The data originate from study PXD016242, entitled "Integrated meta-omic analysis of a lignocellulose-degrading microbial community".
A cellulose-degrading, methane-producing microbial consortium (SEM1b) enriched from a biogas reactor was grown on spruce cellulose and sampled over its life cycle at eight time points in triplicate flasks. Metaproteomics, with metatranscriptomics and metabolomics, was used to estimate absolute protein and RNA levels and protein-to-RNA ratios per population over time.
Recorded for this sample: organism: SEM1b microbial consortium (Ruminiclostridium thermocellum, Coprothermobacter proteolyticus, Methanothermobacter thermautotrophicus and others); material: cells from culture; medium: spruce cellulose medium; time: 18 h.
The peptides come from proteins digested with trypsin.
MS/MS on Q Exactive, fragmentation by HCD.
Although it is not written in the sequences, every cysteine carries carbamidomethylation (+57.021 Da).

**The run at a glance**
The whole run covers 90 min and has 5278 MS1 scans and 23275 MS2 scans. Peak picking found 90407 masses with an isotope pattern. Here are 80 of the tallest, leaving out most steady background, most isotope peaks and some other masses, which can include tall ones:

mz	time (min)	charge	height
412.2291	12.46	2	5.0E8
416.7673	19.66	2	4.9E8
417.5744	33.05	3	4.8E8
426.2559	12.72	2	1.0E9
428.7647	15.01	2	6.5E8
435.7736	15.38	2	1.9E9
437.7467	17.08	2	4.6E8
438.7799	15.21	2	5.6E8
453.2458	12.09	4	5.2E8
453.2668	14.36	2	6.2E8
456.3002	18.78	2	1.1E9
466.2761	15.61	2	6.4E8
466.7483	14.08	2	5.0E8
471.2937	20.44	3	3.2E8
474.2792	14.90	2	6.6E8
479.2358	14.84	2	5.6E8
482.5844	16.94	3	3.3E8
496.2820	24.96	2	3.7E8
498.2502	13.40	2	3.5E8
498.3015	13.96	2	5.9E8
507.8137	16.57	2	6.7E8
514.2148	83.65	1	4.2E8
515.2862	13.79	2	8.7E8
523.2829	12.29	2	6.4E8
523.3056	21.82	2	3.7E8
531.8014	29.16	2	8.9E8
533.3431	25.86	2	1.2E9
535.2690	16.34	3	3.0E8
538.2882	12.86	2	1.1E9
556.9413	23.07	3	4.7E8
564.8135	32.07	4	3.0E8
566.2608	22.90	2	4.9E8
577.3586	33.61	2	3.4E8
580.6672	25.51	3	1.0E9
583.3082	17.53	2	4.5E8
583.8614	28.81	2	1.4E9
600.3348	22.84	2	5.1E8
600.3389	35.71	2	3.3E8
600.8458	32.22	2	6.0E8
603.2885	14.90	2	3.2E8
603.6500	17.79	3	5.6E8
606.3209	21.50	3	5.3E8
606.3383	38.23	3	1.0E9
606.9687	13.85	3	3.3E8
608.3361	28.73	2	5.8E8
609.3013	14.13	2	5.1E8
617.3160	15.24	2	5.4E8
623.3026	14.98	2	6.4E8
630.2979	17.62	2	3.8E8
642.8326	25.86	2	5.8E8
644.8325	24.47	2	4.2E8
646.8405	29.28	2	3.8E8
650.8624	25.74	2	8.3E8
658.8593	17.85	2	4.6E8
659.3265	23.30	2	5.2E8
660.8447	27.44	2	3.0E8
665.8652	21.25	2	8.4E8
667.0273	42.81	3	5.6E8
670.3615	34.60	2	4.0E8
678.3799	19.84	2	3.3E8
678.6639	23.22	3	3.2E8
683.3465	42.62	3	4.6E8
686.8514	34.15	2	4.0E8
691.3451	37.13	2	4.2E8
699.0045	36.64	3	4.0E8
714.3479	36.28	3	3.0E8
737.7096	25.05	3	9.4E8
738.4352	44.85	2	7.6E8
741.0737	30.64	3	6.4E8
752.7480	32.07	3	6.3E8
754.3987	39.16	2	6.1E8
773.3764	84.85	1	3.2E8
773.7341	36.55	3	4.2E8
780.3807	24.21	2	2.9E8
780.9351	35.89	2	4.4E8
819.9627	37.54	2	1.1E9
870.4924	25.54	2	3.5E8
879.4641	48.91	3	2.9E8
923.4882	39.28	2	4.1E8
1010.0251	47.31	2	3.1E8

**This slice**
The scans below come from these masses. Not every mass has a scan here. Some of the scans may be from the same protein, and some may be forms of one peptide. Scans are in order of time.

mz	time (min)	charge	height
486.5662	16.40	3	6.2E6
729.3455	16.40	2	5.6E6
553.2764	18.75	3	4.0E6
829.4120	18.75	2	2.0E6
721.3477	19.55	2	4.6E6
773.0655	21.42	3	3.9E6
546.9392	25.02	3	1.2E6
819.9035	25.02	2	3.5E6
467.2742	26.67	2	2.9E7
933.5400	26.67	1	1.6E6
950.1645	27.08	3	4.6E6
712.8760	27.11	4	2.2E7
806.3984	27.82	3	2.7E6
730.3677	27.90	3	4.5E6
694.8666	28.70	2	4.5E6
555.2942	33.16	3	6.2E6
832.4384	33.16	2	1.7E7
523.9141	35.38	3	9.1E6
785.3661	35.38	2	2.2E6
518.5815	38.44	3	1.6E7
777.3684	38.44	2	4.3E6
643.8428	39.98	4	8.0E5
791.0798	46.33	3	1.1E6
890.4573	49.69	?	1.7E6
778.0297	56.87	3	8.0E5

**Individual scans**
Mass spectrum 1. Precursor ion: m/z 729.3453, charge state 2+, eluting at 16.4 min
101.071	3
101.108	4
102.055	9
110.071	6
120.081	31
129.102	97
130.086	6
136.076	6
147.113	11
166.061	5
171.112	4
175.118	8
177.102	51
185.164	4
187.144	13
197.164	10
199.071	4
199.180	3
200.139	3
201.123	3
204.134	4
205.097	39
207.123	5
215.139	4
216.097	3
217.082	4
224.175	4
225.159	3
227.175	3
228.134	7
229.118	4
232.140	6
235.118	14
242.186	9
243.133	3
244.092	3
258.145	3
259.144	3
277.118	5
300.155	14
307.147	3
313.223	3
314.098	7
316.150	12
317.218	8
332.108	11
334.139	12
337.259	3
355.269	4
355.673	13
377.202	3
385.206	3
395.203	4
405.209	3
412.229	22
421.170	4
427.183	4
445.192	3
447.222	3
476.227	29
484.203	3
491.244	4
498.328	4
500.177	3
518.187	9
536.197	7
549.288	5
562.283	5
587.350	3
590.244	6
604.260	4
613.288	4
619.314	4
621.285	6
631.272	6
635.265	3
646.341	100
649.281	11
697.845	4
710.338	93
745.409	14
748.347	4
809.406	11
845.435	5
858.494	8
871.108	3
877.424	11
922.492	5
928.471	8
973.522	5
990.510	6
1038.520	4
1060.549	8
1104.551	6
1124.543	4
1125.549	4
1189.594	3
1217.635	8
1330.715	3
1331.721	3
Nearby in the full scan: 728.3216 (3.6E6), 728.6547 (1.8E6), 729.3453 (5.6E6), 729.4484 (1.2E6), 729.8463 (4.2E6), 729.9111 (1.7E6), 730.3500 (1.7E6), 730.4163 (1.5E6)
Putative peptide: GFESDLVPHPM[Oxidation]GR
Estimated probability: 99%
Competing matches: none
Source protein: GTP-dependent nucleic acid-binding protein EngD (COPRO5265_1291, B5Y9Z6, Coprothermobacter proteolyticus)
Labelled peaks: 175.118 is y(1), 232.140 is y(2), 476.227 is y(4), 613.288 is y(5), 710.338 is y(6), 355.673 is y(6)^2, 809.406 is y(7), 405.209 is y(7)^2, 922.492 is y(8), 1124.543 is y(10), 205.097 is b(2), 334.139 is b(3), 421.170 is b(4), 536.197 is b(5), 649.281 is b(6), 748.347 is b(7), 412.229 is y(4)-64, 549.288 is y(5)-64, 646.341 is y(6)-64, 745.409 is y(7)-64, 858.494 is y(8)-64, 973.522 is y(9)-64, 1060.549 is y(10)-64, 1189.594 is y(11)-64, 518.187 is b(5)-18, 631.272 is b(6)-18, 177.102 is a(2), 621.285 is a(6), 314.098 is int ESD-18, 316.150 is int SDL, 332.108 is int ESD, 445.192 is int ESDL, 102.055 is immonium E, 110.071 is immonium H, 120.081 is immonium F, 1125.549 is y(10)+i

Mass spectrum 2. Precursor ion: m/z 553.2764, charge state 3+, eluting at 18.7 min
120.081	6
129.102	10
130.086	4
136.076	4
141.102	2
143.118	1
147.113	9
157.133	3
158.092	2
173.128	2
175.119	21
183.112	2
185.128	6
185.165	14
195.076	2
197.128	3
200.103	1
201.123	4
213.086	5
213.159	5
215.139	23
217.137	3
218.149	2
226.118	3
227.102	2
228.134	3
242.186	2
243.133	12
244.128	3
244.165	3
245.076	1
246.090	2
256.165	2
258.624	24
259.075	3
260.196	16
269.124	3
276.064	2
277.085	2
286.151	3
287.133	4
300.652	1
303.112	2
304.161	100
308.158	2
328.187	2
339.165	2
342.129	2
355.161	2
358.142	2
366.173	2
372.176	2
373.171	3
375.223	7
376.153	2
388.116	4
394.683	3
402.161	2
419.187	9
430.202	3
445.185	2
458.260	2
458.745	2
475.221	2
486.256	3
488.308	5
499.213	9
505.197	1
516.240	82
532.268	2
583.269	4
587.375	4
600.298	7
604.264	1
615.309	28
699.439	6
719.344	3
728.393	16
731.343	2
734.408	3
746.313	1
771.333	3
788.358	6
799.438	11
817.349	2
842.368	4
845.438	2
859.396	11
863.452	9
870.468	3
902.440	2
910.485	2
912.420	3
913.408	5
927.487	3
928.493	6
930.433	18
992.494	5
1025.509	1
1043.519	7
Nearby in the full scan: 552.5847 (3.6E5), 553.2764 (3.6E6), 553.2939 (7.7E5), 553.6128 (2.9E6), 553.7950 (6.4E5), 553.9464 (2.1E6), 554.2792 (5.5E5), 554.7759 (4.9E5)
Putative peptide: DKEINMGAALVPDER
Estimated probability: 98%
Competing matches: none
Source protein: GTP-dependent nucleic acid-binding protein EngD (COPRO5265_1291, B5Y9Z6, Coprothermobacter proteolyticus)
Labelled peaks: 175.119 is y(1), 304.161 is y(2), 419.187 is y(3), 516.240 is y(4), 258.624 is y(4)^2, 615.309 is y(5), 308.158 is y(5)^2, 728.393 is y(6), 870.468 is y(8), 927.487 is y(9), 244.128 is b(2), 373.171 is b(3), 486.256 is b(4), 600.298 is b(5), 300.652 is b(5)^2, 731.343 is b(6), 366.173 is b(6)^2, 788.358 is b(7), 394.683 is b(7)^2, 859.396 is b(8), 430.202 is b(8)^2, 930.433 is b(9), 1043.519 is b(10), 158.092 is y(1)-17, 286.151 is y(2)-18, 287.133 is y(2)-17, 402.161 is y(3)-17, 499.213 is y(4)-17, 226.118 is b(2)-18, 227.102 is b(2)-17, 355.161 is b(3)-18, 583.269 is b(5)-17, 771.333 is b(7)-17, 842.368 is b(8)-17, 912.420 is b(9)-18, 913.408 is b(9)-17, 1025.509 is b(10)-18, 458.260 is a(4), 902.440 is a(9), 157.133 is int AL-28, 185.128 is int AL, 185.165 is int LV-28, 197.128 is int VP, 200.103 is int GAA, 213.086 is int PD, 213.159 is int LV, 215.139 is int EI-28, 228.134 is int IN, 243.133 is int EI, 245.076 is int DE, 246.090 is int NM, 256.165 is int AAL, 303.112 is int NMG, 342.129 is int PDE

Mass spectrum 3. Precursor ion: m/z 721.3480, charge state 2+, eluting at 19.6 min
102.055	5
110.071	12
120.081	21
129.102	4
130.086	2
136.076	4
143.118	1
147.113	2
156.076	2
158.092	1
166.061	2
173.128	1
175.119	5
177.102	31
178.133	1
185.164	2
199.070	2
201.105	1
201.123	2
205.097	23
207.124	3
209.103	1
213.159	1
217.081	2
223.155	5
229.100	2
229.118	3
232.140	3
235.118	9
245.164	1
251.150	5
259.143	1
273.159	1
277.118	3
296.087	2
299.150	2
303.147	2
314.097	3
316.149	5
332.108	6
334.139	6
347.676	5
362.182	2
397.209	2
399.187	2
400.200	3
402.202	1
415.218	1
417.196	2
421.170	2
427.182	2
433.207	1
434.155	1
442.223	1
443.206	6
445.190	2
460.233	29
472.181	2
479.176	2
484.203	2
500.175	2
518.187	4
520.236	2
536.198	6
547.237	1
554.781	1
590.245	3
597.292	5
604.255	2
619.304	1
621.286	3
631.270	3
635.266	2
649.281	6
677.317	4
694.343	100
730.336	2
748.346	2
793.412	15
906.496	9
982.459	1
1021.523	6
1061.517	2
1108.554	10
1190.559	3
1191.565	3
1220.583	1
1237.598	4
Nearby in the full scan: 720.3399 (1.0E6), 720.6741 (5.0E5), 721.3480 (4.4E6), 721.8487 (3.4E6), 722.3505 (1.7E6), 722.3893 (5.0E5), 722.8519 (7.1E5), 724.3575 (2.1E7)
Relative to scan 1, this peptide measures about 15.99 Da lighter. The peaks in common include that scan's b(2), b(3), b(4), b(5), b(6), b(7), y(1) and y(2). Shifted by that mass, divided by the ion's charge: scan 1's y(4) to 460.233, y(5) to 597.292, y(6) to 694.343, y(6)^2 to 347.676, y(7) to 793.412.
Putative peptide: GFESDLVPHPMGR
Estimated probability: 99%
Competing matches: none
Source protein: GTP-dependent nucleic acid-binding protein EngD (COPRO5265_1291, B5Y9Z6, Coprothermobacter proteolyticus)
Labelled peaks: 175.119 is y(1), 232.140 is y(2), 460.233 is y(4), 597.292 is y(5), 694.343 is y(6), 347.676 is y(6)^2, 793.412 is y(7), 397.209 is y(7)^2, 906.496 is y(8), 1021.523 is y(9), 1108.554 is y(10), 554.781 is y(10)^2, 1237.598 is y(11), 619.304 is y(11)^2, 205.097 is b(2), 334.139 is b(3), 421.170 is b(4), 536.198 is b(5), 649.281 is b(6), 748.346 is b(7), 982.459 is b(9), 158.092 is y(1)-17, 442.223 is y(4)-18, 443.206 is y(4)-17, 677.317 is y(6)-17, 518.187 is b(5)-18, 631.270 is b(6)-18, 730.336 is b(7)-18, 177.102 is a(2), 621.286 is a(6), 185.164 is int LV-28, 199.070 is int ES-18, 201.105 is int PM-28, 201.123 is int DL-28, 207.124 is int PH-28, 213.159 is int LV, 217.081 is int ES, 229.100 is int PM, 229.118 is int DL, 235.118 is int PH, 277.118 is int FE, 314.097 is int ESD-18, 316.149 is int SDL, 332.108 is int ESD, 415.218 is int SDLV, 445.190 is int ESDL, 479.176 is int FESD, 520.236 is int PHPMG, 102.055 is immonium E, 110.071 is immonium H, 120.081 is immonium F

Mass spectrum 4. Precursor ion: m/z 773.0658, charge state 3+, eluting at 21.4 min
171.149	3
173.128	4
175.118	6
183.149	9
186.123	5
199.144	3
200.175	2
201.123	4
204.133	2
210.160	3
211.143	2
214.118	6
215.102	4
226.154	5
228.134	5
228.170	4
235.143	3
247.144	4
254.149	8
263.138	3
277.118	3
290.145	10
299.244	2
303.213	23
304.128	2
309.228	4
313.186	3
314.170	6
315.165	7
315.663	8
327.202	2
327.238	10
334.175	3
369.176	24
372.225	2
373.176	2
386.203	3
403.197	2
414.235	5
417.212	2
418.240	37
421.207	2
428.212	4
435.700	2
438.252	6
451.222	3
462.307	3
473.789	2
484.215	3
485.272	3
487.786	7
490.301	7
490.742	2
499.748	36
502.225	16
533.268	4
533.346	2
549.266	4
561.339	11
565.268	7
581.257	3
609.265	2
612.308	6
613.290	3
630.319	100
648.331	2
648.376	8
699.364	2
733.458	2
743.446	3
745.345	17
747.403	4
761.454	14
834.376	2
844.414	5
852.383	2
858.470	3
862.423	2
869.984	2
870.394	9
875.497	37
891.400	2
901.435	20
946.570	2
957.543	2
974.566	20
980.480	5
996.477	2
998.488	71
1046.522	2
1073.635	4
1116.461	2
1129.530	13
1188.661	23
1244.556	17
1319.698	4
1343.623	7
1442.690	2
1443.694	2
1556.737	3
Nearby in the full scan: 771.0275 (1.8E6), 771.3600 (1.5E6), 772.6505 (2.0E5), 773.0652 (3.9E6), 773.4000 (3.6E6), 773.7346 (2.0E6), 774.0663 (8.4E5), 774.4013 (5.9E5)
Putative peptide: KVVYASINVVDMPGVDPDDRK
Estimated probability: 99%
Competing matches: none
Source protein: GTP-dependent nucleic acid-binding protein EngD (COPRO5265_1291, B5Y9Z6, Coprothermobacter proteolyticus)
Labelled peaks: 303.213 is y(2), 418.240 is y(3), 533.268 is y(4), 630.319 is y(5), 315.663 is y(5)^2, 745.345 is y(6), 373.176 is y(6)^2, 844.414 is y(7), 901.435 is y(8), 451.222 is y(8)^2, 998.488 is y(9), 499.748 is y(9)^2, 1129.530 is y(10), 565.268 is y(10)^2, 1244.556 is y(11), 1343.623 is y(12), 1442.690 is y(13), 1556.737 is y(14), 228.170 is b(2), 327.238 is b(3), 490.301 is b(4), 561.339 is b(5), 648.376 is b(6), 761.454 is b(7), 875.497 is b(8), 438.252 is b(8)^2, 974.566 is b(9), 487.786 is b(9)^2, 1073.635 is b(10), 1188.661 is b(11), 1319.698 is b(12), 612.308 is y(5)-18, 613.290 is y(5)-17, 980.480 is y(9)-18, 490.742 is y(9)-18^2, 210.160 is b(2)-18, 211.143 is b(2)-17, 309.228 is b(3)-18, 743.446 is b(7)-18, 372.225 is b(7)-18^2, 858.470 is b(8)-17, 957.543 is b(9)-17, 200.175 is a(2), 299.244 is a(3), 462.307 is a(4), 533.346 is a(5), 733.458 is a(7), 946.570 is a(9), 171.149 is int VV-28, 173.128 is int SI-28, 186.123 is int NV-28, 199.144 is int VV, 201.123 is int SI, 214.118 is int NV, 215.102 is int VD, 228.134 is int IN, 235.143 is int VY-28, 254.149 is int PGV, 263.138 is int VY, 313.186 is int NVV, 314.170 is int VVD, 315.165 is int SIN, 327.202 is int INV, 334.175 is int VYA, 369.176 is int PGVD, 386.203 is int ASIN, 414.235 is int SINV, 421.207 is int VYAS, 428.212 is int NVVD, 484.215 is int PDDR, 581.257 is int PGVDPD, 1443.694 is y(13)+i

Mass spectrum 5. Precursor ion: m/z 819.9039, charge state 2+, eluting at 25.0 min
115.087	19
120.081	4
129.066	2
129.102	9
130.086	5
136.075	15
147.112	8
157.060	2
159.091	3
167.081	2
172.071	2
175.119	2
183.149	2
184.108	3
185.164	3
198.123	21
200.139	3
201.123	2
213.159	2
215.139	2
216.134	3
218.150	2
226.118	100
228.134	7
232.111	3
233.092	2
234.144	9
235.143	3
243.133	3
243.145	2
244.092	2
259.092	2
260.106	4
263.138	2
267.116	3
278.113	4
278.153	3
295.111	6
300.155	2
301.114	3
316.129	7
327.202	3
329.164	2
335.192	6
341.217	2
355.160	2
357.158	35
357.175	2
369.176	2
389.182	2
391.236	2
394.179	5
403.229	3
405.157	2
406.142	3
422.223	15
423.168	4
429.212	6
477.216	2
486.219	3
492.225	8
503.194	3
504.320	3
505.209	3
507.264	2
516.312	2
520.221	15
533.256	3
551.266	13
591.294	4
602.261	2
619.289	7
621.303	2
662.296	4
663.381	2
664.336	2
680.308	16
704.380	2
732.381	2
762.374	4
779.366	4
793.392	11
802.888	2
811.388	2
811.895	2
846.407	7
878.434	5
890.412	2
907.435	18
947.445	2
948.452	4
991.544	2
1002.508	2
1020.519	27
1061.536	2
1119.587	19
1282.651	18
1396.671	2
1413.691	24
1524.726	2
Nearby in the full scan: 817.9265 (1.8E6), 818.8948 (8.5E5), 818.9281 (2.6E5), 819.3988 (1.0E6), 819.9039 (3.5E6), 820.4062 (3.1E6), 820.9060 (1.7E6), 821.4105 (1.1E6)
Putative peptide: PQMYVLNIEESTSK
Estimated probability: 99%
Competing matches: none
Source protein: GTP-dependent nucleic acid-binding protein EngD (COPRO5265_1291, B5Y9Z6, Coprothermobacter proteolyticus)
Labelled peaks: 147.112 is y(1), 234.144 is y(2), 335.192 is y(3), 422.223 is y(4), 551.266 is y(5), 680.308 is y(6), 793.392 is y(7), 907.435 is y(8), 1020.519 is y(9), 1119.587 is y(10), 1282.651 is y(11), 1413.691 is y(12), 226.118 is b(2), 357.158 is b(3), 520.221 is b(4), 619.289 is b(5), 129.102 is y(1)-18, 130.086 is y(1)-17, 216.134 is y(2)-18, 533.256 is y(5)-18, 662.296 is y(6)-18, 890.412 is y(8)-17, 1002.508 is y(9)-18, 1396.671 is y(12)-17, 1524.726 is y(13)-17, 762.374 is y(13)-18^2, 503.194 is b(4)-17, 602.261 is b(5)-17, 198.123 is a(2), 329.164 is a(3), 492.225 is a(4), 591.294 is a(5), 811.388 is p-17^2, 185.164 is int VL-28, 200.139 is int LN-28, 213.159 is int VL, 215.139 is int IE-28, 228.134 is int LN, 232.111 is int QM-28, 235.143 is int YV-28, 243.133 is int IE, 259.092 is int EE, 260.106 is int QM, 263.138 is int YV, 267.116 is int MY-28, 295.111 is int MY, 327.202 is int VLN, 341.217 is int LNI, 357.175 is int NIE, 394.179 is int MYV, 405.157 is int ESTS, 423.168 is int QMY, 486.219 is int NIEE, 507.264 is int MYVL, 136.075 is immonium Y, 811.895 is p-17^2+i

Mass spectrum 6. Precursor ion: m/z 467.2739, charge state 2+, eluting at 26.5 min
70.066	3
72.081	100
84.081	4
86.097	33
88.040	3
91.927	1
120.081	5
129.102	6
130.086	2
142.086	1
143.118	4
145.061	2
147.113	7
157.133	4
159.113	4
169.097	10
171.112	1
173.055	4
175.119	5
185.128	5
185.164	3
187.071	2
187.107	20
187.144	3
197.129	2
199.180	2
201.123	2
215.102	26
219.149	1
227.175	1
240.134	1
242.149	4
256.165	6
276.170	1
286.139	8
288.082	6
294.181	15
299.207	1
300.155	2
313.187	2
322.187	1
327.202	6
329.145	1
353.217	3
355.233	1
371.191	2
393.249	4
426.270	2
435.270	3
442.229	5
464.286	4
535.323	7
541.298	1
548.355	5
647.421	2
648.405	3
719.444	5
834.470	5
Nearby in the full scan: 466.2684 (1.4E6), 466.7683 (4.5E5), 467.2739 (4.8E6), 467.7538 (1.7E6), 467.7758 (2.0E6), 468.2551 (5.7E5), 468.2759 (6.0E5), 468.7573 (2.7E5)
Putative peptide: VDALAAVFK
Estimated probability: 99%
Competing matches: none
Source protein: GTP-dependent nucleic acid-binding protein EngD (COPRO5265_1291, B5Y9Z6, Coprothermobacter proteolyticus)
Labelled peaks: 147.113 is y(1), 294.181 is y(2), 393.249 is y(3), 464.286 is y(4), 535.323 is y(5), 648.405 is y(6), 719.444 is y(7), 834.470 is y(8), 215.102 is b(2), 286.139 is b(3), 541.298 is b(6), 129.102 is y(1)-18, 130.086 is y(1)-17, 276.170 is y(2)-18, 187.107 is a(2), 143.118 is int AV-28, 157.133 is int AL-28, 171.112 is int AV, 185.128 is int AL, 187.071 is int DA, 242.149 is int AAV, 256.165 is int ALA, 300.155 is int DAL, 327.202 is int ALAA, 355.233 is int LAAV, 371.191 is int DALA, 72.081 is immonium V, 84.081 is immonium K-17, 86.097 is immonium L/I, 88.040 is immonium D, 120.081 is immonium F

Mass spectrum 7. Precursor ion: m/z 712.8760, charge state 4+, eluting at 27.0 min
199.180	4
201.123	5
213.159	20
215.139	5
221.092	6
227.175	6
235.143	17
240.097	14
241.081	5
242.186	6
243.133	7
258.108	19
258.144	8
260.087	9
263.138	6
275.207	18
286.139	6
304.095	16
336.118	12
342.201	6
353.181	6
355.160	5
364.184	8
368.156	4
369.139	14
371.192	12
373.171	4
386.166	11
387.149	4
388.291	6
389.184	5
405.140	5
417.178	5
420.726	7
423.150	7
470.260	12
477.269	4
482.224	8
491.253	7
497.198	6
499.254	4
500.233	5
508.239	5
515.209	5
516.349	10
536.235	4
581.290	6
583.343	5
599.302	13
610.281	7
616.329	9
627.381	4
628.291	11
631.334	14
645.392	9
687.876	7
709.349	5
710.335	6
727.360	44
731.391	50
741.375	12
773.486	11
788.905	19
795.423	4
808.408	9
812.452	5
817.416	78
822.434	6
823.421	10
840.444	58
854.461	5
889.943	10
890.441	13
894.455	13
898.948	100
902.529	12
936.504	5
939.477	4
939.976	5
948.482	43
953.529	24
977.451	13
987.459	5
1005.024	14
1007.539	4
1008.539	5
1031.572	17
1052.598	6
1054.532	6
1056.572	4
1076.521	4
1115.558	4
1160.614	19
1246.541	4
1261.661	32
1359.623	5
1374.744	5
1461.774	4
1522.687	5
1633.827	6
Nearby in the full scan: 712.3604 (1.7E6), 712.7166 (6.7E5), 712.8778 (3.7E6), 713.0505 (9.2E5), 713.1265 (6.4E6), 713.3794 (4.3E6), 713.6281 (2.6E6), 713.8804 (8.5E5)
Putative peptide: VLEQEQLLVYGDSLTEEEKEQLKK
Estimated probability: 99%
Competing matches: none
Source protein: GTP-dependent nucleic acid-binding protein EngD (COPRO5265_1291, B5Y9Z6, Coprothermobacter proteolyticus)
Labelled peaks: 275.207 is y(2), 388.291 is y(3), 516.349 is y(4), 645.392 is y(5), 773.486 is y(6), 902.529 is y(7), 1031.572 is y(8), 1160.614 is y(9), 1261.661 is y(10), 631.334 is y(10)^2, 1374.744 is y(11), 687.876 is y(11)^2, 1461.774 is y(12), 731.391 is y(12)^2, 788.905 is y(13)^2, 1633.827 is y(14), 817.416 is y(14)^2, 898.948 is y(15)^2, 948.482 is y(16)^2, 1005.024 is y(17)^2, 213.159 is b(2), 342.201 is b(3), 470.260 is b(4), 599.302 is b(5), 727.360 is b(6), 840.444 is b(7), 953.529 is b(8), 1052.598 is b(9), 627.381 is y(5)-18, 808.408 is y(14)-18^2, 889.943 is y(15)-18^2, 890.441 is y(15)-17^2, 939.477 is y(16)-18^2, 939.976 is y(16)-17^2, 581.290 is b(5)-18, 709.349 is b(6)-18, 710.335 is b(6)-17, 822.434 is b(7)-18, 823.421 is b(7)-17, 936.504 is b(8)-17, 812.452 is a(7), 199.180 is int LL-28, 201.123 is int SL, 215.139 is int LT, 221.092 is int YG, 227.175 is int LL, 235.143 is int VY-28, 240.097 is int EQ-18, 242.186 is int LK, 243.133 is int LE, 258.108 is int EQ, 258.144 is int EK, 260.087 is int GDS, 263.138 is int VY, 336.118 is int YGD, 353.181 is int LEQ-18, 368.156 is int QEQ-18, 369.139 is int EQE-18, 371.192 is int LEQ, 373.171 is int GDSL, 386.166 is int QEQ, 387.149 is int EQE, 423.150 is int YGDS, 500.233 is int LEQE, 515.209 is int EQEQ

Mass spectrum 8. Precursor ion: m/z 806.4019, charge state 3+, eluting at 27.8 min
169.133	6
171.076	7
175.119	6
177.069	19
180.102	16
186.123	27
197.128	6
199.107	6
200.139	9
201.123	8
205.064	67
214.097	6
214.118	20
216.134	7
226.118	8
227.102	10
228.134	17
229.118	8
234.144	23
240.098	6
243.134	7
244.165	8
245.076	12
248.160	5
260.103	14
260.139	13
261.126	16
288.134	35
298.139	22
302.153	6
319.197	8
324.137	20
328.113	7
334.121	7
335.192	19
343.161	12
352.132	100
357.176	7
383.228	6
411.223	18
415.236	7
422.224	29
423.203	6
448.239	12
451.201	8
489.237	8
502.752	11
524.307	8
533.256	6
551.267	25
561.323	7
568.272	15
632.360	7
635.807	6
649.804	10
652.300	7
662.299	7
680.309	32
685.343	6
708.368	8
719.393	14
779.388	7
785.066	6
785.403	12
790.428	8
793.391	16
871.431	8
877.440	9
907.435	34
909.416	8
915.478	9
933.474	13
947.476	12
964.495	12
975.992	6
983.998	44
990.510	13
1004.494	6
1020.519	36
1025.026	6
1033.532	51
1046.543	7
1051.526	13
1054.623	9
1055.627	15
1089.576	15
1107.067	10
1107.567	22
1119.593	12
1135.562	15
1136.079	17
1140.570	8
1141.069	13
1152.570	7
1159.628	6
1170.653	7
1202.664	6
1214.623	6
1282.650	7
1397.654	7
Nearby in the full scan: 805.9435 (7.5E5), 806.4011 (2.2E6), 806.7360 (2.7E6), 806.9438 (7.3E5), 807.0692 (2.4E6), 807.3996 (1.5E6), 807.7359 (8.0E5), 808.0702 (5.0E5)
Relative to scan 5, the neutral mass is about 778.39 Da heavier. Shared peaks include that scan's y(4), y(5), y(6), y(7), y(8), y(9), y(10) and y(11). Moved by the same mass: scan 5's b(2) to 1004.494 (b(9) here).
Putative peptide: M[Oxidation]GFVTARPQMYVLNIEESTSK
Estimated probability: 99%
Competing matches: none
Source protein: GTP-dependent nucleic acid-binding protein EngD (COPRO5265_1291, B5Y9Z6, Coprothermobacter proteolyticus)
Labelled peaks: 234.144 is y(2), 335.192 is y(3), 422.224 is y(4), 551.267 is y(5), 680.309 is y(6), 793.391 is y(7), 907.435 is y(8), 1020.519 is y(9), 1119.593 is y(10), 1282.650 is y(11), 933.474 is y(16)^2, 983.998 is y(17)^2, 1033.532 is y(18)^2, 1107.067 is y(19)^2, 205.064 is b(2), 352.132 is b(3), 451.201 is b(4), 779.388 is b(7), 1004.494 is b(9), 502.752 is b(9)^2, 568.272 is b(10)^2, 649.804 is b(11)^2, 216.134 is y(2)-18, 533.256 is y(5)-18, 662.299 is y(6)-18, 1025.026 is y(18)-17^2, 288.134 is b(3)-64, 334.121 is b(3)-18, 177.069 is a(2), 324.137 is a(3), 423.203 is a(4), 785.066 is p-64^3, 200.139 is int LN-28, 201.123 is int VT, 226.118 is int PQ, 228.134 is int LN, 243.134 is int IE, 357.176 is int NIE, 785.403 is p-64^3+i, 1107.567 is y(19)^2+i

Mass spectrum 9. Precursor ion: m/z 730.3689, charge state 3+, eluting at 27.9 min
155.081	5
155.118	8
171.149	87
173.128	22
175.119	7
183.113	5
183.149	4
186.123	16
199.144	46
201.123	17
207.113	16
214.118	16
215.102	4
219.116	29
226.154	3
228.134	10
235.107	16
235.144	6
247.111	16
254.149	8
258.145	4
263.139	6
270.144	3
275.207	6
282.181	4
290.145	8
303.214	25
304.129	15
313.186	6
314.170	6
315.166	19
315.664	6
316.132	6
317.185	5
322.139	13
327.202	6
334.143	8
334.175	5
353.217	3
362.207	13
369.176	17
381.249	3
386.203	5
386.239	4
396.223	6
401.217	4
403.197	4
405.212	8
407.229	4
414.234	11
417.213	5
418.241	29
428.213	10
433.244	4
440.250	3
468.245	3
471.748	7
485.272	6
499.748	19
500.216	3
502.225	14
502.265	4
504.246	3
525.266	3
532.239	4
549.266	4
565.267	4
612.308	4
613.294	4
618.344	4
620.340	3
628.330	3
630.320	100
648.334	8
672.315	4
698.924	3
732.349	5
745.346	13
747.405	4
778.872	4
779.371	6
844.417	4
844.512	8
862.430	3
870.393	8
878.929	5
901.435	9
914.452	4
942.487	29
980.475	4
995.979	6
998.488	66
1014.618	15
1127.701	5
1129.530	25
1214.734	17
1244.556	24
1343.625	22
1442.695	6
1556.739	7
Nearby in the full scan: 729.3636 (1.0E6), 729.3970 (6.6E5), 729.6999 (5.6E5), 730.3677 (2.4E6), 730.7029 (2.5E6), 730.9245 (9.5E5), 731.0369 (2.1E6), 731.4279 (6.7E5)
Compared with scan 4, this peptide measures about 128.09 Da lighter. The peaks in common include scan 4's y(9), y(9)^2, y(10), y(10)^2, y(11), y(12), y(13) and y(14). Shifted by that mass: scan 4's b(3) to 199.144 (b(2) here), b(4) to 362.207 (b(3) here), b(5) to 433.244 (b(4) here), b(8) to 747.405 (b(7) here).
Putative peptide: VVYASINVVDMPGVDPDDRK
Estimated probability: 99%
Competing matches: none
Source protein: GTP-dependent nucleic acid-binding protein EngD (COPRO5265_1291, B5Y9Z6, Coprothermobacter proteolyticus)
Labelled peaks: 303.214 is y(2), 418.241 is y(3), 630.320 is y(5), 315.664 is y(5)^2, 745.346 is y(6), 844.417 is y(7), 901.435 is y(8), 998.488 is y(9), 499.748 is y(9)^2, 1129.530 is y(10), 565.267 is y(10)^2, 1244.556 is y(11), 1343.625 is y(12), 672.315 is y(12)^2, 1442.695 is y(13), 1556.739 is y(14), 778.872 is y(14)^2, 878.929 is y(16)^2, 914.452 is y(17)^2, 995.979 is y(18)^2, 199.144 is b(2), 362.207 is b(3), 433.244 is b(4), 747.405 is b(7), 401.217 is y(3)-17, 612.308 is y(5)-18, 613.294 is y(5)-17, 980.475 is y(9)-18, 502.265 is b(5)-18, 171.149 is a(2), 155.081 is int PG, 173.128 is int SI-28, 183.113 is int SI-18, 186.123 is int NV-28, 201.123 is int SI, 207.113 is int YA-28, 214.118 is int NV, 215.102 is int VD, 228.134 is int IN, 235.107 is int YA, 235.144 is int VY-28, 254.149 is int PGV, 263.139 is int VY, 304.129 is int YAS-18, 313.186 is int NVV, 314.170 is int VVD, 315.166 is int SIN, 322.139 is int YAS, 327.202 is int INV, 334.175 is int VYA, 369.176 is int PGVD, 386.203 is int ASIN, 414.234 is int SINV, 428.213 is int NVVD, 779.371 is y(14)^2+i

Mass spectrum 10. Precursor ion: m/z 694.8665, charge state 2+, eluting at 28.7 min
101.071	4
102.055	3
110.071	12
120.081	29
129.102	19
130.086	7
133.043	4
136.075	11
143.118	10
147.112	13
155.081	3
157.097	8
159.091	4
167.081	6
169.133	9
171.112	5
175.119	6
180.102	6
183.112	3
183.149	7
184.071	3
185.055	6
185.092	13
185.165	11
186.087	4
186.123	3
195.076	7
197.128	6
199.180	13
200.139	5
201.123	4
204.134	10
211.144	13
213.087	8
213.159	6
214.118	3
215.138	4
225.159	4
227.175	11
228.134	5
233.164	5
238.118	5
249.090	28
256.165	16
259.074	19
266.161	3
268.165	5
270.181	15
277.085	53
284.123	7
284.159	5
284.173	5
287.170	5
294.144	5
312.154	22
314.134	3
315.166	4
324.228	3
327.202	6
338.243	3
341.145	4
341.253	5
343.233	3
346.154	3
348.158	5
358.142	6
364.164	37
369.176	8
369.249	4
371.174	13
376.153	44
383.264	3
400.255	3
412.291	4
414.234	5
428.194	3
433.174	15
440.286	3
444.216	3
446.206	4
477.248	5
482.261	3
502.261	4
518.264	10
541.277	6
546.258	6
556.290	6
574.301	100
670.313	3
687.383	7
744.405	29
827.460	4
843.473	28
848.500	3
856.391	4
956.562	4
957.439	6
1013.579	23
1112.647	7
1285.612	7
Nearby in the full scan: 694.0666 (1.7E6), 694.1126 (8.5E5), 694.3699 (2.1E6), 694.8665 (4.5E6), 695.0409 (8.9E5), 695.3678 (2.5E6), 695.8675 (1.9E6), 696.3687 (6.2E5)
Putative peptide: M[Oxidation]EVGIVGLPLCGK
Estimated probability: 99%
Competing matches: none
Source protein: GTP-dependent nucleic acid-binding protein EngD (COPRO5265_1291, B5Y9Z6, Coprothermobacter proteolyticus)
Labelled peaks: 147.112 is y(1), 204.134 is y(2), 364.164 is y(3), 477.248 is y(4), 574.301 is y(5), 687.383 is y(6), 744.405 is y(7), 843.473 is y(8), 956.562 is y(9), 1013.579 is y(10), 1112.647 is y(11), 277.085 is b(2), 376.153 is b(3), 433.174 is b(4), 546.258 is b(5), 129.102 is y(1)-18, 130.086 is y(1)-17, 186.123 is y(2)-18, 346.154 is y(3)-18, 213.087 is b(2)-64, 259.074 is b(2)-18, 312.154 is b(3)-64, 358.142 is b(3)-18, 369.176 is b(4)-64, 482.261 is b(5)-64, 249.090 is a(2), 348.158 is a(3), 518.264 is a(5), 143.118 is int GI-28, 157.097 is int VG, 171.112 is int GI, 183.149 is int LP-28, 185.165 is int IV-28, 211.144 is int LP, 213.159 is int IV, 268.165 is int GLP, 270.181 is int VGI, 324.228 is int LPL, 327.202 is int GIVG, 369.249 is int VGIV, 371.174 is int PLC, 383.264 is int IVGL, 428.194 is int PLCG, 102.055 is immonium E, 133.043 is immonium C(cam)

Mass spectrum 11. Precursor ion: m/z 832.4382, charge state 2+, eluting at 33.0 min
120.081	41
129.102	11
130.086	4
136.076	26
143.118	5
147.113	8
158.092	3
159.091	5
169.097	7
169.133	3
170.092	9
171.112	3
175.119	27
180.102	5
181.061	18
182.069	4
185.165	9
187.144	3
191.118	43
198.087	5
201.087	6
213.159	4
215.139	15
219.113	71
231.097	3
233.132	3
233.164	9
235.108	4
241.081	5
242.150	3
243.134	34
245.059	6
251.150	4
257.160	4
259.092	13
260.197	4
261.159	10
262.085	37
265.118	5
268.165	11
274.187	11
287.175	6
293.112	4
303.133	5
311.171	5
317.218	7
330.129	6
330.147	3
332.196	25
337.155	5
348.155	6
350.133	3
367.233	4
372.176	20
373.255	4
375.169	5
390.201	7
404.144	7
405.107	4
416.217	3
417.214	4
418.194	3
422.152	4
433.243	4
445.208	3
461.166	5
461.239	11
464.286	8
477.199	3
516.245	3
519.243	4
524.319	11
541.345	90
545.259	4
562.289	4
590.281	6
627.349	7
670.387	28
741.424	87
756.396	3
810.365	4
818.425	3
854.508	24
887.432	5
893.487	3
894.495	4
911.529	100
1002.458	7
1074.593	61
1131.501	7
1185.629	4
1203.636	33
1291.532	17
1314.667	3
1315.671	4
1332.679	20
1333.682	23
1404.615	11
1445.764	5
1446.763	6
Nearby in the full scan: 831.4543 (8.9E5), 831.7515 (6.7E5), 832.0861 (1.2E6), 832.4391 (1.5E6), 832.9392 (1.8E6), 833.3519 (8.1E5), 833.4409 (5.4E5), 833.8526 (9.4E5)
Putative peptide: AFLEEYGIAEPAVVR
Estimated probability: 99%
Competing matches: none
Source protein: GTP-dependent nucleic acid-binding protein EngD (COPRO5265_1291, B5Y9Z6, Coprothermobacter proteolyticus)
Labelled peaks: 175.119 is y(1), 274.187 is y(2), 373.255 is y(3), 541.345 is y(5), 670.387 is y(6), 741.424 is y(7), 854.508 is y(8), 911.529 is y(9), 1074.593 is y(10), 1203.636 is y(11), 1332.679 is y(12), 1445.764 is y(13), 219.113 is b(2), 332.196 is b(3), 461.239 is b(4), 590.281 is b(5), 810.365 is b(7), 158.092 is y(1)-17, 257.160 is y(2)-17, 524.319 is y(5)-17, 894.495 is y(9)-17, 1185.629 is y(11)-18, 1314.667 is y(12)-18, 191.118 is a(2), 433.243 is a(4), 562.289 is a(5), 143.118 is int GI-28, 169.097 is int PA, 171.112 is int GI, 201.087 is int AE, 215.139 is int LE-28, 231.097 is int EE-28, 233.164 is int FL-28, 241.081 is int EE-18, 242.150 is int GIA, 243.134 is int LE, 259.092 is int EE, 261.159 is int FL, 265.118 is int EY-28, 268.165 is int PAV, 293.112 is int EY, 350.133 is int EYG, 367.233 is int PAVV, 372.176 is int LEE, 390.201 is int FLE, 404.144 is int EEY-18, 422.152 is int EEY, 519.243 is int FLEE, 120.081 is immonium F, 136.076 is immonium Y, 1315.671 is y(12)-18+i, 1333.682 is y(12)+i, 1446.763 is y(13)+i

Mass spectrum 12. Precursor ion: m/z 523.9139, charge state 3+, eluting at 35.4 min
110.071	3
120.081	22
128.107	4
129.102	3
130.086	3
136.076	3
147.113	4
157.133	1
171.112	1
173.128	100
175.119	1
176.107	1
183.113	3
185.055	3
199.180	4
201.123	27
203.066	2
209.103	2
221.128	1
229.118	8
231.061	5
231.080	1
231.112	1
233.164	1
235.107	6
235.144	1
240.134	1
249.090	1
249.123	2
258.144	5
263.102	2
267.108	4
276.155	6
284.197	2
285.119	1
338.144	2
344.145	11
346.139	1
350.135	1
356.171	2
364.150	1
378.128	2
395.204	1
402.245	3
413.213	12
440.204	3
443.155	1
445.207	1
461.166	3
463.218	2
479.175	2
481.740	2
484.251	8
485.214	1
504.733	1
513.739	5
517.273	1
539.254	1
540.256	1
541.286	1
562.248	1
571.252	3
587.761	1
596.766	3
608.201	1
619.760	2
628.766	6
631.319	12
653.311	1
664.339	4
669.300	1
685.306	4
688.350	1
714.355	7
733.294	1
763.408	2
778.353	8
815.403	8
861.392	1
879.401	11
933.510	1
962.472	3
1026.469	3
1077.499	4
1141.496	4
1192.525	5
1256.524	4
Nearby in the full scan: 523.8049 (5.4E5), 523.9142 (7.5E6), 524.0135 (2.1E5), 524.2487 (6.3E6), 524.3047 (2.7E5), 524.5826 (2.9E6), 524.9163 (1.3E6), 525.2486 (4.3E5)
Putative peptide: SLIDDFTM[Oxidation]FAHEK
Estimated probability: 99%
Competing matches: none
Source protein: GTP-dependent nucleic acid-binding protein EngD (COPRO5265_1291, B5Y9Z6, Coprothermobacter proteolyticus)
Labelled peaks: 147.113 is y(1), 276.155 is y(2), 413.213 is y(3), 484.251 is y(4), 631.319 is y(5), 778.353 is y(6), 879.401 is y(7), 440.204 is y(7)^2, 1026.469 is y(8), 513.739 is y(8)^2, 1141.496 is y(9), 571.252 is y(9)^2, 1256.524 is y(10), 628.766 is y(10)^2, 685.306 is y(11)^2, 201.123 is b(2), 129.102 is y(1)-18, 130.086 is y(1)-17, 258.144 is y(2)-18, 395.204 is y(3)-18, 714.355 is y(6)-64, 815.403 is y(7)-64, 861.392 is y(7)-18, 962.472 is y(8)-64, 481.740 is y(8)-64^2, 504.733 is y(8)-18^2, 1077.499 is y(9)-64, 539.254 is y(9)-64^2, 562.248 is y(9)-18^2, 1192.525 is y(10)-64, 596.766 is y(10)-64^2, 619.760 is y(10)-18^2, 653.311 is y(11)-64^2, 183.113 is b(2)-18, 173.128 is a(2), 203.066 is int DD-28, 209.103 is int AH, 221.128 is int FT-28, 229.118 is int ID, 231.061 is int DD, 231.080 is int TM[Oxidation]-18, 231.112 is int FT-18, 235.107 is int DF-28, 249.090 is int TM[Oxidation], 249.123 is int FT, 263.102 is int DF, 267.108 is int HE, 338.144 is int AHE, 344.145 is int IDD, 346.139 is int DFT-18, 356.171 is int FAH, 364.150 is int DFT, 378.128 is int DDF, 479.175 is int DDFT, 485.214 is int FAHE, 110.071 is immonium H, 120.081 is immonium F

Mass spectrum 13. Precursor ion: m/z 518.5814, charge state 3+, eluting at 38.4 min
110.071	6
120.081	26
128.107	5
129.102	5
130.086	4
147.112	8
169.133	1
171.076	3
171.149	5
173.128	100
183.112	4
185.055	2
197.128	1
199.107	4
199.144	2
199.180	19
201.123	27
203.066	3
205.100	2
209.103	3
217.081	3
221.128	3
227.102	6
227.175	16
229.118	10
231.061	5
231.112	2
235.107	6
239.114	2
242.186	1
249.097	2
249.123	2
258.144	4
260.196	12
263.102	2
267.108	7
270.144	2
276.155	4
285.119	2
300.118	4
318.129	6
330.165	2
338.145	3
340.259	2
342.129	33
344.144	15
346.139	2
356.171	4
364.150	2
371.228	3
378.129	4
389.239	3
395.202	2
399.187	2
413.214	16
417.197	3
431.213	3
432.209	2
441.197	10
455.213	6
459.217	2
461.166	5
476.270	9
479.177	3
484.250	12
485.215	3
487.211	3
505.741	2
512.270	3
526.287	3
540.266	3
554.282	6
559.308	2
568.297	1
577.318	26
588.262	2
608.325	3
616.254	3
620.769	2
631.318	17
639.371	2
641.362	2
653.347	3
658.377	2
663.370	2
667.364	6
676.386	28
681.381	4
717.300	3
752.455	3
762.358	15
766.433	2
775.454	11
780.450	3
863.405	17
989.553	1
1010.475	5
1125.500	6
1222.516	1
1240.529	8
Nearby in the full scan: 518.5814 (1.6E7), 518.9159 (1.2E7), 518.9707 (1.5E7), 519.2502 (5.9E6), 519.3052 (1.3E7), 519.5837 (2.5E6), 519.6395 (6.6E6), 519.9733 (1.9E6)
Relative to scan 12, the neutral mass is about 16.00 Da lighter. The peaks in common include that scan's b(2), y(1), y(2), y(3), y(4) and y(5). Shifted by that mass, divided by the ion's charge: scan 12's y(6) to 762.358, y(7) to 863.405, y(7)^2 to 432.209, y(8) to 1010.475, y(8)^2 to 505.741.
Putative peptide: SLIDDFTMFAHEK
Estimated probability: 99%
Competing matches: none
Source protein: GTP-dependent nucleic acid-binding protein EngD (COPRO5265_1291, B5Y9Z6, Coprothermobacter proteolyticus)
Labelled peaks: 147.112 is y(1), 276.155 is y(2), 413.214 is y(3), 484.250 is y(4), 631.318 is y(5), 762.358 is y(6), 863.405 is y(7), 432.209 is y(7)^2, 1010.475 is y(8), 505.741 is y(8)^2, 1125.500 is y(9), 1240.529 is y(10), 620.769 is y(10)^2, 201.123 is b(2), 129.102 is y(1)-18, 130.086 is y(1)-17, 258.144 is y(2)-18, 395.202 is y(3)-18, 1222.516 is y(10)-18, 183.112 is b(2)-18, 173.128 is a(2), 199.180 is int LI-28, 203.066 is int DD-28, 209.103 is int AH, 221.128 is int FT-28, 227.175 is int LI, 229.118 is int ID, 231.061 is int DD, 231.112 is int FT-18, 235.107 is int DF-28, 239.114 is int HE-28, 249.097 is int HE-18, 249.123 is int FT, 263.102 is int DF, 267.108 is int HE, 338.145 is int AHE, 344.144 is int IDD, 346.139 is int DFT-18, 356.171 is int FAH, 364.150 is int DFT, 378.129 is int DDF, 479.177 is int DDFT, 485.215 is int FAHE, 487.211 is int MFAH, 110.071 is immonium H, 120.081 is immonium F

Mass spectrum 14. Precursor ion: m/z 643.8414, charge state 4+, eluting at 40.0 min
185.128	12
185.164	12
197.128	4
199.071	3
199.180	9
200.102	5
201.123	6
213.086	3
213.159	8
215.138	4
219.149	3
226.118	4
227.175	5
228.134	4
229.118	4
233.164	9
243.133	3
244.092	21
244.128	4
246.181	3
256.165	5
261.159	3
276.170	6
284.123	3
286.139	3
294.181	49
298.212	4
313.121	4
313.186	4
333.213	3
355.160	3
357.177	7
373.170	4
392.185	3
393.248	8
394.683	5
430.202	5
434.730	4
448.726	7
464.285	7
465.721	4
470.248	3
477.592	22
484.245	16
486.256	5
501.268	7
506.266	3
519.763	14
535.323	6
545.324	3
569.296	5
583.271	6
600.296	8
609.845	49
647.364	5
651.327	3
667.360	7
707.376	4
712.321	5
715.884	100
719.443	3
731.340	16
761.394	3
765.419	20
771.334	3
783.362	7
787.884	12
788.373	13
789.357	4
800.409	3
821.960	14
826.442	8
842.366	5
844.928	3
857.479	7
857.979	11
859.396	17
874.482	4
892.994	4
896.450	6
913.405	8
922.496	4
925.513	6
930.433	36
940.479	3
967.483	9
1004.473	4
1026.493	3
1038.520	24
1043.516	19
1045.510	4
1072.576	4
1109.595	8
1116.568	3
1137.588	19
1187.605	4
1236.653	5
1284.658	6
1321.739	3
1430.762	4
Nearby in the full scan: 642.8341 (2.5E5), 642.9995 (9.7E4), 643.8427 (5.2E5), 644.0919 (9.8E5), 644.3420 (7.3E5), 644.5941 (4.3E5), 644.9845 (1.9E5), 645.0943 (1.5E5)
Relative to scan 2, this peptide measures about 914.53 Da heavier. Shared peaks include scan 2's b(4), b(5), b(6), b(7)^2, b(8), b(8)^2, b(9) and b(10). Moved by the same mass, divided by the ion's charge: scan 2's y(4) to 1430.762 (y(13) here), y(4)^2 to 715.884 (y(13)^2 here), y(5)^2 to 765.419 (y(14)^2 here).
Putative peptide: DKEINMGAALVPDERVDALAAVFK
Estimated probability: 99%
Competing matches: none
Source protein: GTP-dependent nucleic acid-binding protein EngD (COPRO5265_1291, B5Y9Z6, Coprothermobacter proteolyticus)
Labelled peaks: 294.181 is y(2), 393.248 is y(3), 197.128 is y(3)^2, 464.285 is y(4), 535.323 is y(5), 719.443 is y(7), 545.324 is y(10)^2, 609.845 is y(11)^2, 667.360 is y(12)^2, 1430.762 is y(13), 715.884 is y(13)^2, 477.592 is y(13)^3, 765.419 is y(14)^2, 821.960 is y(15)^2, 857.479 is y(16)^2, 892.994 is y(17)^2, 244.128 is b(2), 373.170 is b(3), 486.256 is b(4), 600.296 is b(5), 731.340 is b(6), 394.683 is b(7)^2, 859.396 is b(8), 430.202 is b(8)^2, 930.433 is b(9), 465.721 is b(9)^2, 1043.516 is b(10), 276.170 is y(2)-18, 707.376 is y(13)-17^2, 226.118 is b(2)-18, 355.160 is b(3)-18, 583.271 is b(5)-17, 771.334 is b(7)-17, 842.366 is b(8)-17, 913.405 is b(9)-17, 1026.493 is b(10)-17, 185.128 is int AL, 185.164 is int LV-28, 200.102 is int GAA, 213.086 is int PD, 213.159 is int LV, 215.138 is int EI-28, 228.134 is int IN, 243.133 is int EI, 256.165 is int AAL, 286.139 is int VDA, 313.186 is int GAAL, 357.177 is int EIN, 712.321 is int PDERVD, 857.979 is y(16)^2+i

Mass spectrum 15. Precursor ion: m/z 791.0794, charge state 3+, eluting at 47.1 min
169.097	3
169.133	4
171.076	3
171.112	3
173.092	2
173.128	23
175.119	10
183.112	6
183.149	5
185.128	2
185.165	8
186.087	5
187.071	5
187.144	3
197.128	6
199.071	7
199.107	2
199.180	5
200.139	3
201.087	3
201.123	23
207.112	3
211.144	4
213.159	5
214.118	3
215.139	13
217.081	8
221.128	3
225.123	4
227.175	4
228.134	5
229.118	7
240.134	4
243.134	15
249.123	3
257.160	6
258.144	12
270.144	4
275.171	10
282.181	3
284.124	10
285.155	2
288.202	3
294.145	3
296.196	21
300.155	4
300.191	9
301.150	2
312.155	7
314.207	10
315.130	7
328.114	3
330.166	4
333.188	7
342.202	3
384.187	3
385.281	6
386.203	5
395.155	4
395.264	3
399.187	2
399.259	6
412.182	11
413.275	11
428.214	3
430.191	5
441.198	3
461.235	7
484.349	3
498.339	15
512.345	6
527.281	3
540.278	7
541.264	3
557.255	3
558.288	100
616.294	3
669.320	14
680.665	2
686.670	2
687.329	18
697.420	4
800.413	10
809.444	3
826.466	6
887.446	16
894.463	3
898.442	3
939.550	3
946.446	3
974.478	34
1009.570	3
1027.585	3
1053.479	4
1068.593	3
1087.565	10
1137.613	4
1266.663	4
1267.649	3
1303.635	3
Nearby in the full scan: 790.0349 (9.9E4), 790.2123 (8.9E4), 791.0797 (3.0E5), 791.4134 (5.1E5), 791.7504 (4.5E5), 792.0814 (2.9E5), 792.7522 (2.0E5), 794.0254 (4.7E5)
Putative peptide: LSLVVNAELESEISSLEPGEQK
Estimated probability: 99%
Competing matches: none
Source protein: GTP-dependent nucleic acid-binding protein EngD (COPRO5265_1291, B5Y9Z6, Coprothermobacter proteolyticus)
Labelled peaks: 275.171 is y(2), 461.235 is y(4), 558.288 is y(5), 687.329 is y(6), 800.413 is y(7), 887.446 is y(8), 974.478 is y(9), 1087.565 is y(10), 1303.635 is y(12), 201.123 is b(2), 314.207 is b(3), 413.275 is b(4), 512.345 is b(5), 697.420 is b(7), 826.466 is b(8), 939.550 is b(9), 1068.593 is b(10), 257.160 is y(2)-18, 258.144 is y(2)-17, 386.203 is y(3)-18, 540.278 is y(5)-18, 541.264 is y(5)-17, 669.320 is y(6)-18, 183.112 is b(2)-18, 296.196 is b(3)-18, 395.264 is b(4)-18, 809.444 is b(8)-17, 1137.613 is b(11)-18, 1266.663 is b(12)-18, 1267.649 is b(12)-17, 173.128 is a(2), 385.281 is a(4), 484.349 is a(5), 173.092 is int AE-28, 185.165 is int LV-28, 186.087 is int NA, 187.071 is int GE, 199.071 is int ES-18, 201.087 is int AE, 213.159 is int LV, 214.118 is int VN, 215.139 is int EL-28, 217.081 is int ES, 225.123 is int EL-18, 243.134 is int EL, 282.181 is int SLV-18, 284.124 is int EPG, 285.155 is int VNA, 300.191 is int SLV, 312.155 is int LES-18, 315.130 is int NAE, 330.166 is int LES, 399.259 is int SLVV, 412.182 is int PGEQ, 428.214 is int NAEL

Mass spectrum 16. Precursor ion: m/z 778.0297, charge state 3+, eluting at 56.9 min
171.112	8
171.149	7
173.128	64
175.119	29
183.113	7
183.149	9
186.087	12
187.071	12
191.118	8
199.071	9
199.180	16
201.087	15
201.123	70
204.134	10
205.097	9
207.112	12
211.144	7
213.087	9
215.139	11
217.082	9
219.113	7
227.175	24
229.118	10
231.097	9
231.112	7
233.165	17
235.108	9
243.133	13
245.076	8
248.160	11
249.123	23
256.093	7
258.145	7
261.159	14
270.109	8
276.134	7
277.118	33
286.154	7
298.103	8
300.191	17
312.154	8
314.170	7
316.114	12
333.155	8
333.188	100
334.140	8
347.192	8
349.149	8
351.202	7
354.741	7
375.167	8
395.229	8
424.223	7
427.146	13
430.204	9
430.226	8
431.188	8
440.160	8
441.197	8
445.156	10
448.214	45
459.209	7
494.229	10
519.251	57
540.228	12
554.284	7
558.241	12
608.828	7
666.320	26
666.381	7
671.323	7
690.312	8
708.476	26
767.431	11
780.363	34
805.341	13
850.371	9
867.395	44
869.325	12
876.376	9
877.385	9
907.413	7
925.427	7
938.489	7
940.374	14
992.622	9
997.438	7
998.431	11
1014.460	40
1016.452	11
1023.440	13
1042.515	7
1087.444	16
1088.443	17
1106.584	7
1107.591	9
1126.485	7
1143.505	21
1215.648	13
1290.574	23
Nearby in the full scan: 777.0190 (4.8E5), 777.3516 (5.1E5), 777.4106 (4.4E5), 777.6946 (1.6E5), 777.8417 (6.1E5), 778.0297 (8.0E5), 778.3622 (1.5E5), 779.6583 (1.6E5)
Putative peptide: EDAEILDTELIFADMEM[Oxidation]AEK at M+3
Estimated probability: 80%
Competing matches: EDAEILDTELIFADM[Oxidation]EMAEK at M+3, 10%
Source protein: GTP-dependent nucleic acid-binding protein EngD (COPRO5265_1291, B5Y9Z6, Coprothermobacter proteolyticus)
Labelled peaks under the best match: 347.192 is y(3), 494.229 is y(4), 940.374 is y(8), 1087.444 is y(9), 245.076 is b(2), 316.114 is b(3), 445.156 is b(4), 558.241 is b(5), 671.323 is b(6), 258.145 is y(2)-18, 430.226 is y(4)-64, 690.312 is y(6)-64, 805.341 is y(7)-64, 876.376 is y(8)-64, 1023.440 is y(9)-64, 298.103 is b(3)-18, 427.146 is b(4)-18, 540.228 is b(5)-18, 998.431 is b(9)-18, 217.082 is a(2), 877.385 is y(8)-64+i, 1088.443 is y(9)+i

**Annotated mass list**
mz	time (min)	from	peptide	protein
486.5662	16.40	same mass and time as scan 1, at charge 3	GFESDLVPHPM[Oxidation]GR	GTP-dependent nucleic acid-binding protein EngD (B5Y9Z6)
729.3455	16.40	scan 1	GFESDLVPHPM[Oxidation]GR	GTP-dependent nucleic acid-binding protein EngD (B5Y9Z6)
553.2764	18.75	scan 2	DKEINMGAALVPDER	GTP-dependent nucleic acid-binding protein EngD (B5Y9Z6)
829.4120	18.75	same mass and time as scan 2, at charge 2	DKEINMGAALVPDER	GTP-dependent nucleic acid-binding protein EngD (B5Y9Z6)
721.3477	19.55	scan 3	GFESDLVPHPMGR	GTP-dependent nucleic acid-binding protein EngD (B5Y9Z6)
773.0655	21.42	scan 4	KVVYASINVVDMPGVDPDDRK	GTP-dependent nucleic acid-binding protein EngD (B5Y9Z6)
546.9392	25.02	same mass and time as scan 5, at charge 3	PQMYVLNIEESTSK	GTP-dependent nucleic acid-binding protein EngD (B5Y9Z6)
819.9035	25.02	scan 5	PQMYVLNIEESTSK	GTP-dependent nucleic acid-binding protein EngD (B5Y9Z6)
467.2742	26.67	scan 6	VDALAAVFK	GTP-dependent nucleic acid-binding protein EngD (B5Y9Z6)
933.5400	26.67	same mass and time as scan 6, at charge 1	VDALAAVFK	GTP-dependent nucleic acid-binding protein EngD (B5Y9Z6)
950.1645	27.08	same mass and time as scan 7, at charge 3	VLEQEQLLVYGDSLTEEEKEQLKK	GTP-dependent nucleic acid-binding protein EngD (B5Y9Z6)
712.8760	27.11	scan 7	VLEQEQLLVYGDSLTEEEKEQLKK	GTP-dependent nucleic acid-binding protein EngD (B5Y9Z6)
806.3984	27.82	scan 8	M[Oxidation]GFVTARPQMYVLNIEESTSK	GTP-dependent nucleic acid-binding protein EngD (B5Y9Z6)
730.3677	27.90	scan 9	VVYASINVVDMPGVDPDDRK	GTP-dependent nucleic acid-binding protein EngD (B5Y9Z6)
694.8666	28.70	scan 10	M[Oxidation]EVGIVGLPLCGK	GTP-dependent nucleic acid-binding protein EngD (B5Y9Z6)
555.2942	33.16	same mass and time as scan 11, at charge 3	AFLEEYGIAEPAVVR	GTP-dependent nucleic acid-binding protein EngD (B5Y9Z6)
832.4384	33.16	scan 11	AFLEEYGIAEPAVVR	GTP-dependent nucleic acid-binding protein EngD (B5Y9Z6)
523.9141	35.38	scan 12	SLIDDFTM[Oxidation]FAHEK	GTP-dependent nucleic acid-binding protein EngD (B5Y9Z6)
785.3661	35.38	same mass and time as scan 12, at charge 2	SLIDDFTM[Oxidation]FAHEK	GTP-dependent nucleic acid-binding protein EngD (B5Y9Z6)
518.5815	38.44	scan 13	SLIDDFTMFAHEK	GTP-dependent nucleic acid-binding protein EngD (B5Y9Z6)
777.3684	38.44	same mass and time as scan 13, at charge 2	SLIDDFTMFAHEK	GTP-dependent nucleic acid-binding protein EngD (B5Y9Z6)
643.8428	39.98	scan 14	DKEINMGAALVPDERVDALAAVFK	GTP-dependent nucleic acid-binding protein EngD (B5Y9Z6)
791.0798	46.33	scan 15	LSLVVNAELESEISSLEPGEQK	GTP-dependent nucleic acid-binding protein EngD (B5Y9Z6)
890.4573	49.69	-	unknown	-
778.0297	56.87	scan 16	EDAEILDTELIFADMEM[Oxidation]AEK at M+3 (site uncertain)	GTP-dependent nucleic acid-binding protein EngD (B5Y9Z6)

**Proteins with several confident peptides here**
- Scans 1, 2, 3, 4, 5, 6, 7, 8, 9, 10, 11, 12, 13, 14, 15 and 16: 14 peptides of GTP-dependent nucleic acid-binding protein EngD (COPRO5265_1291, B5Y9Z6, Coprothermobacter proteolyticus). These scans cover residues 1-13, 29-52, 55-75, 96-108, 113-132, 153-210 and 213-249 of its 344 residues.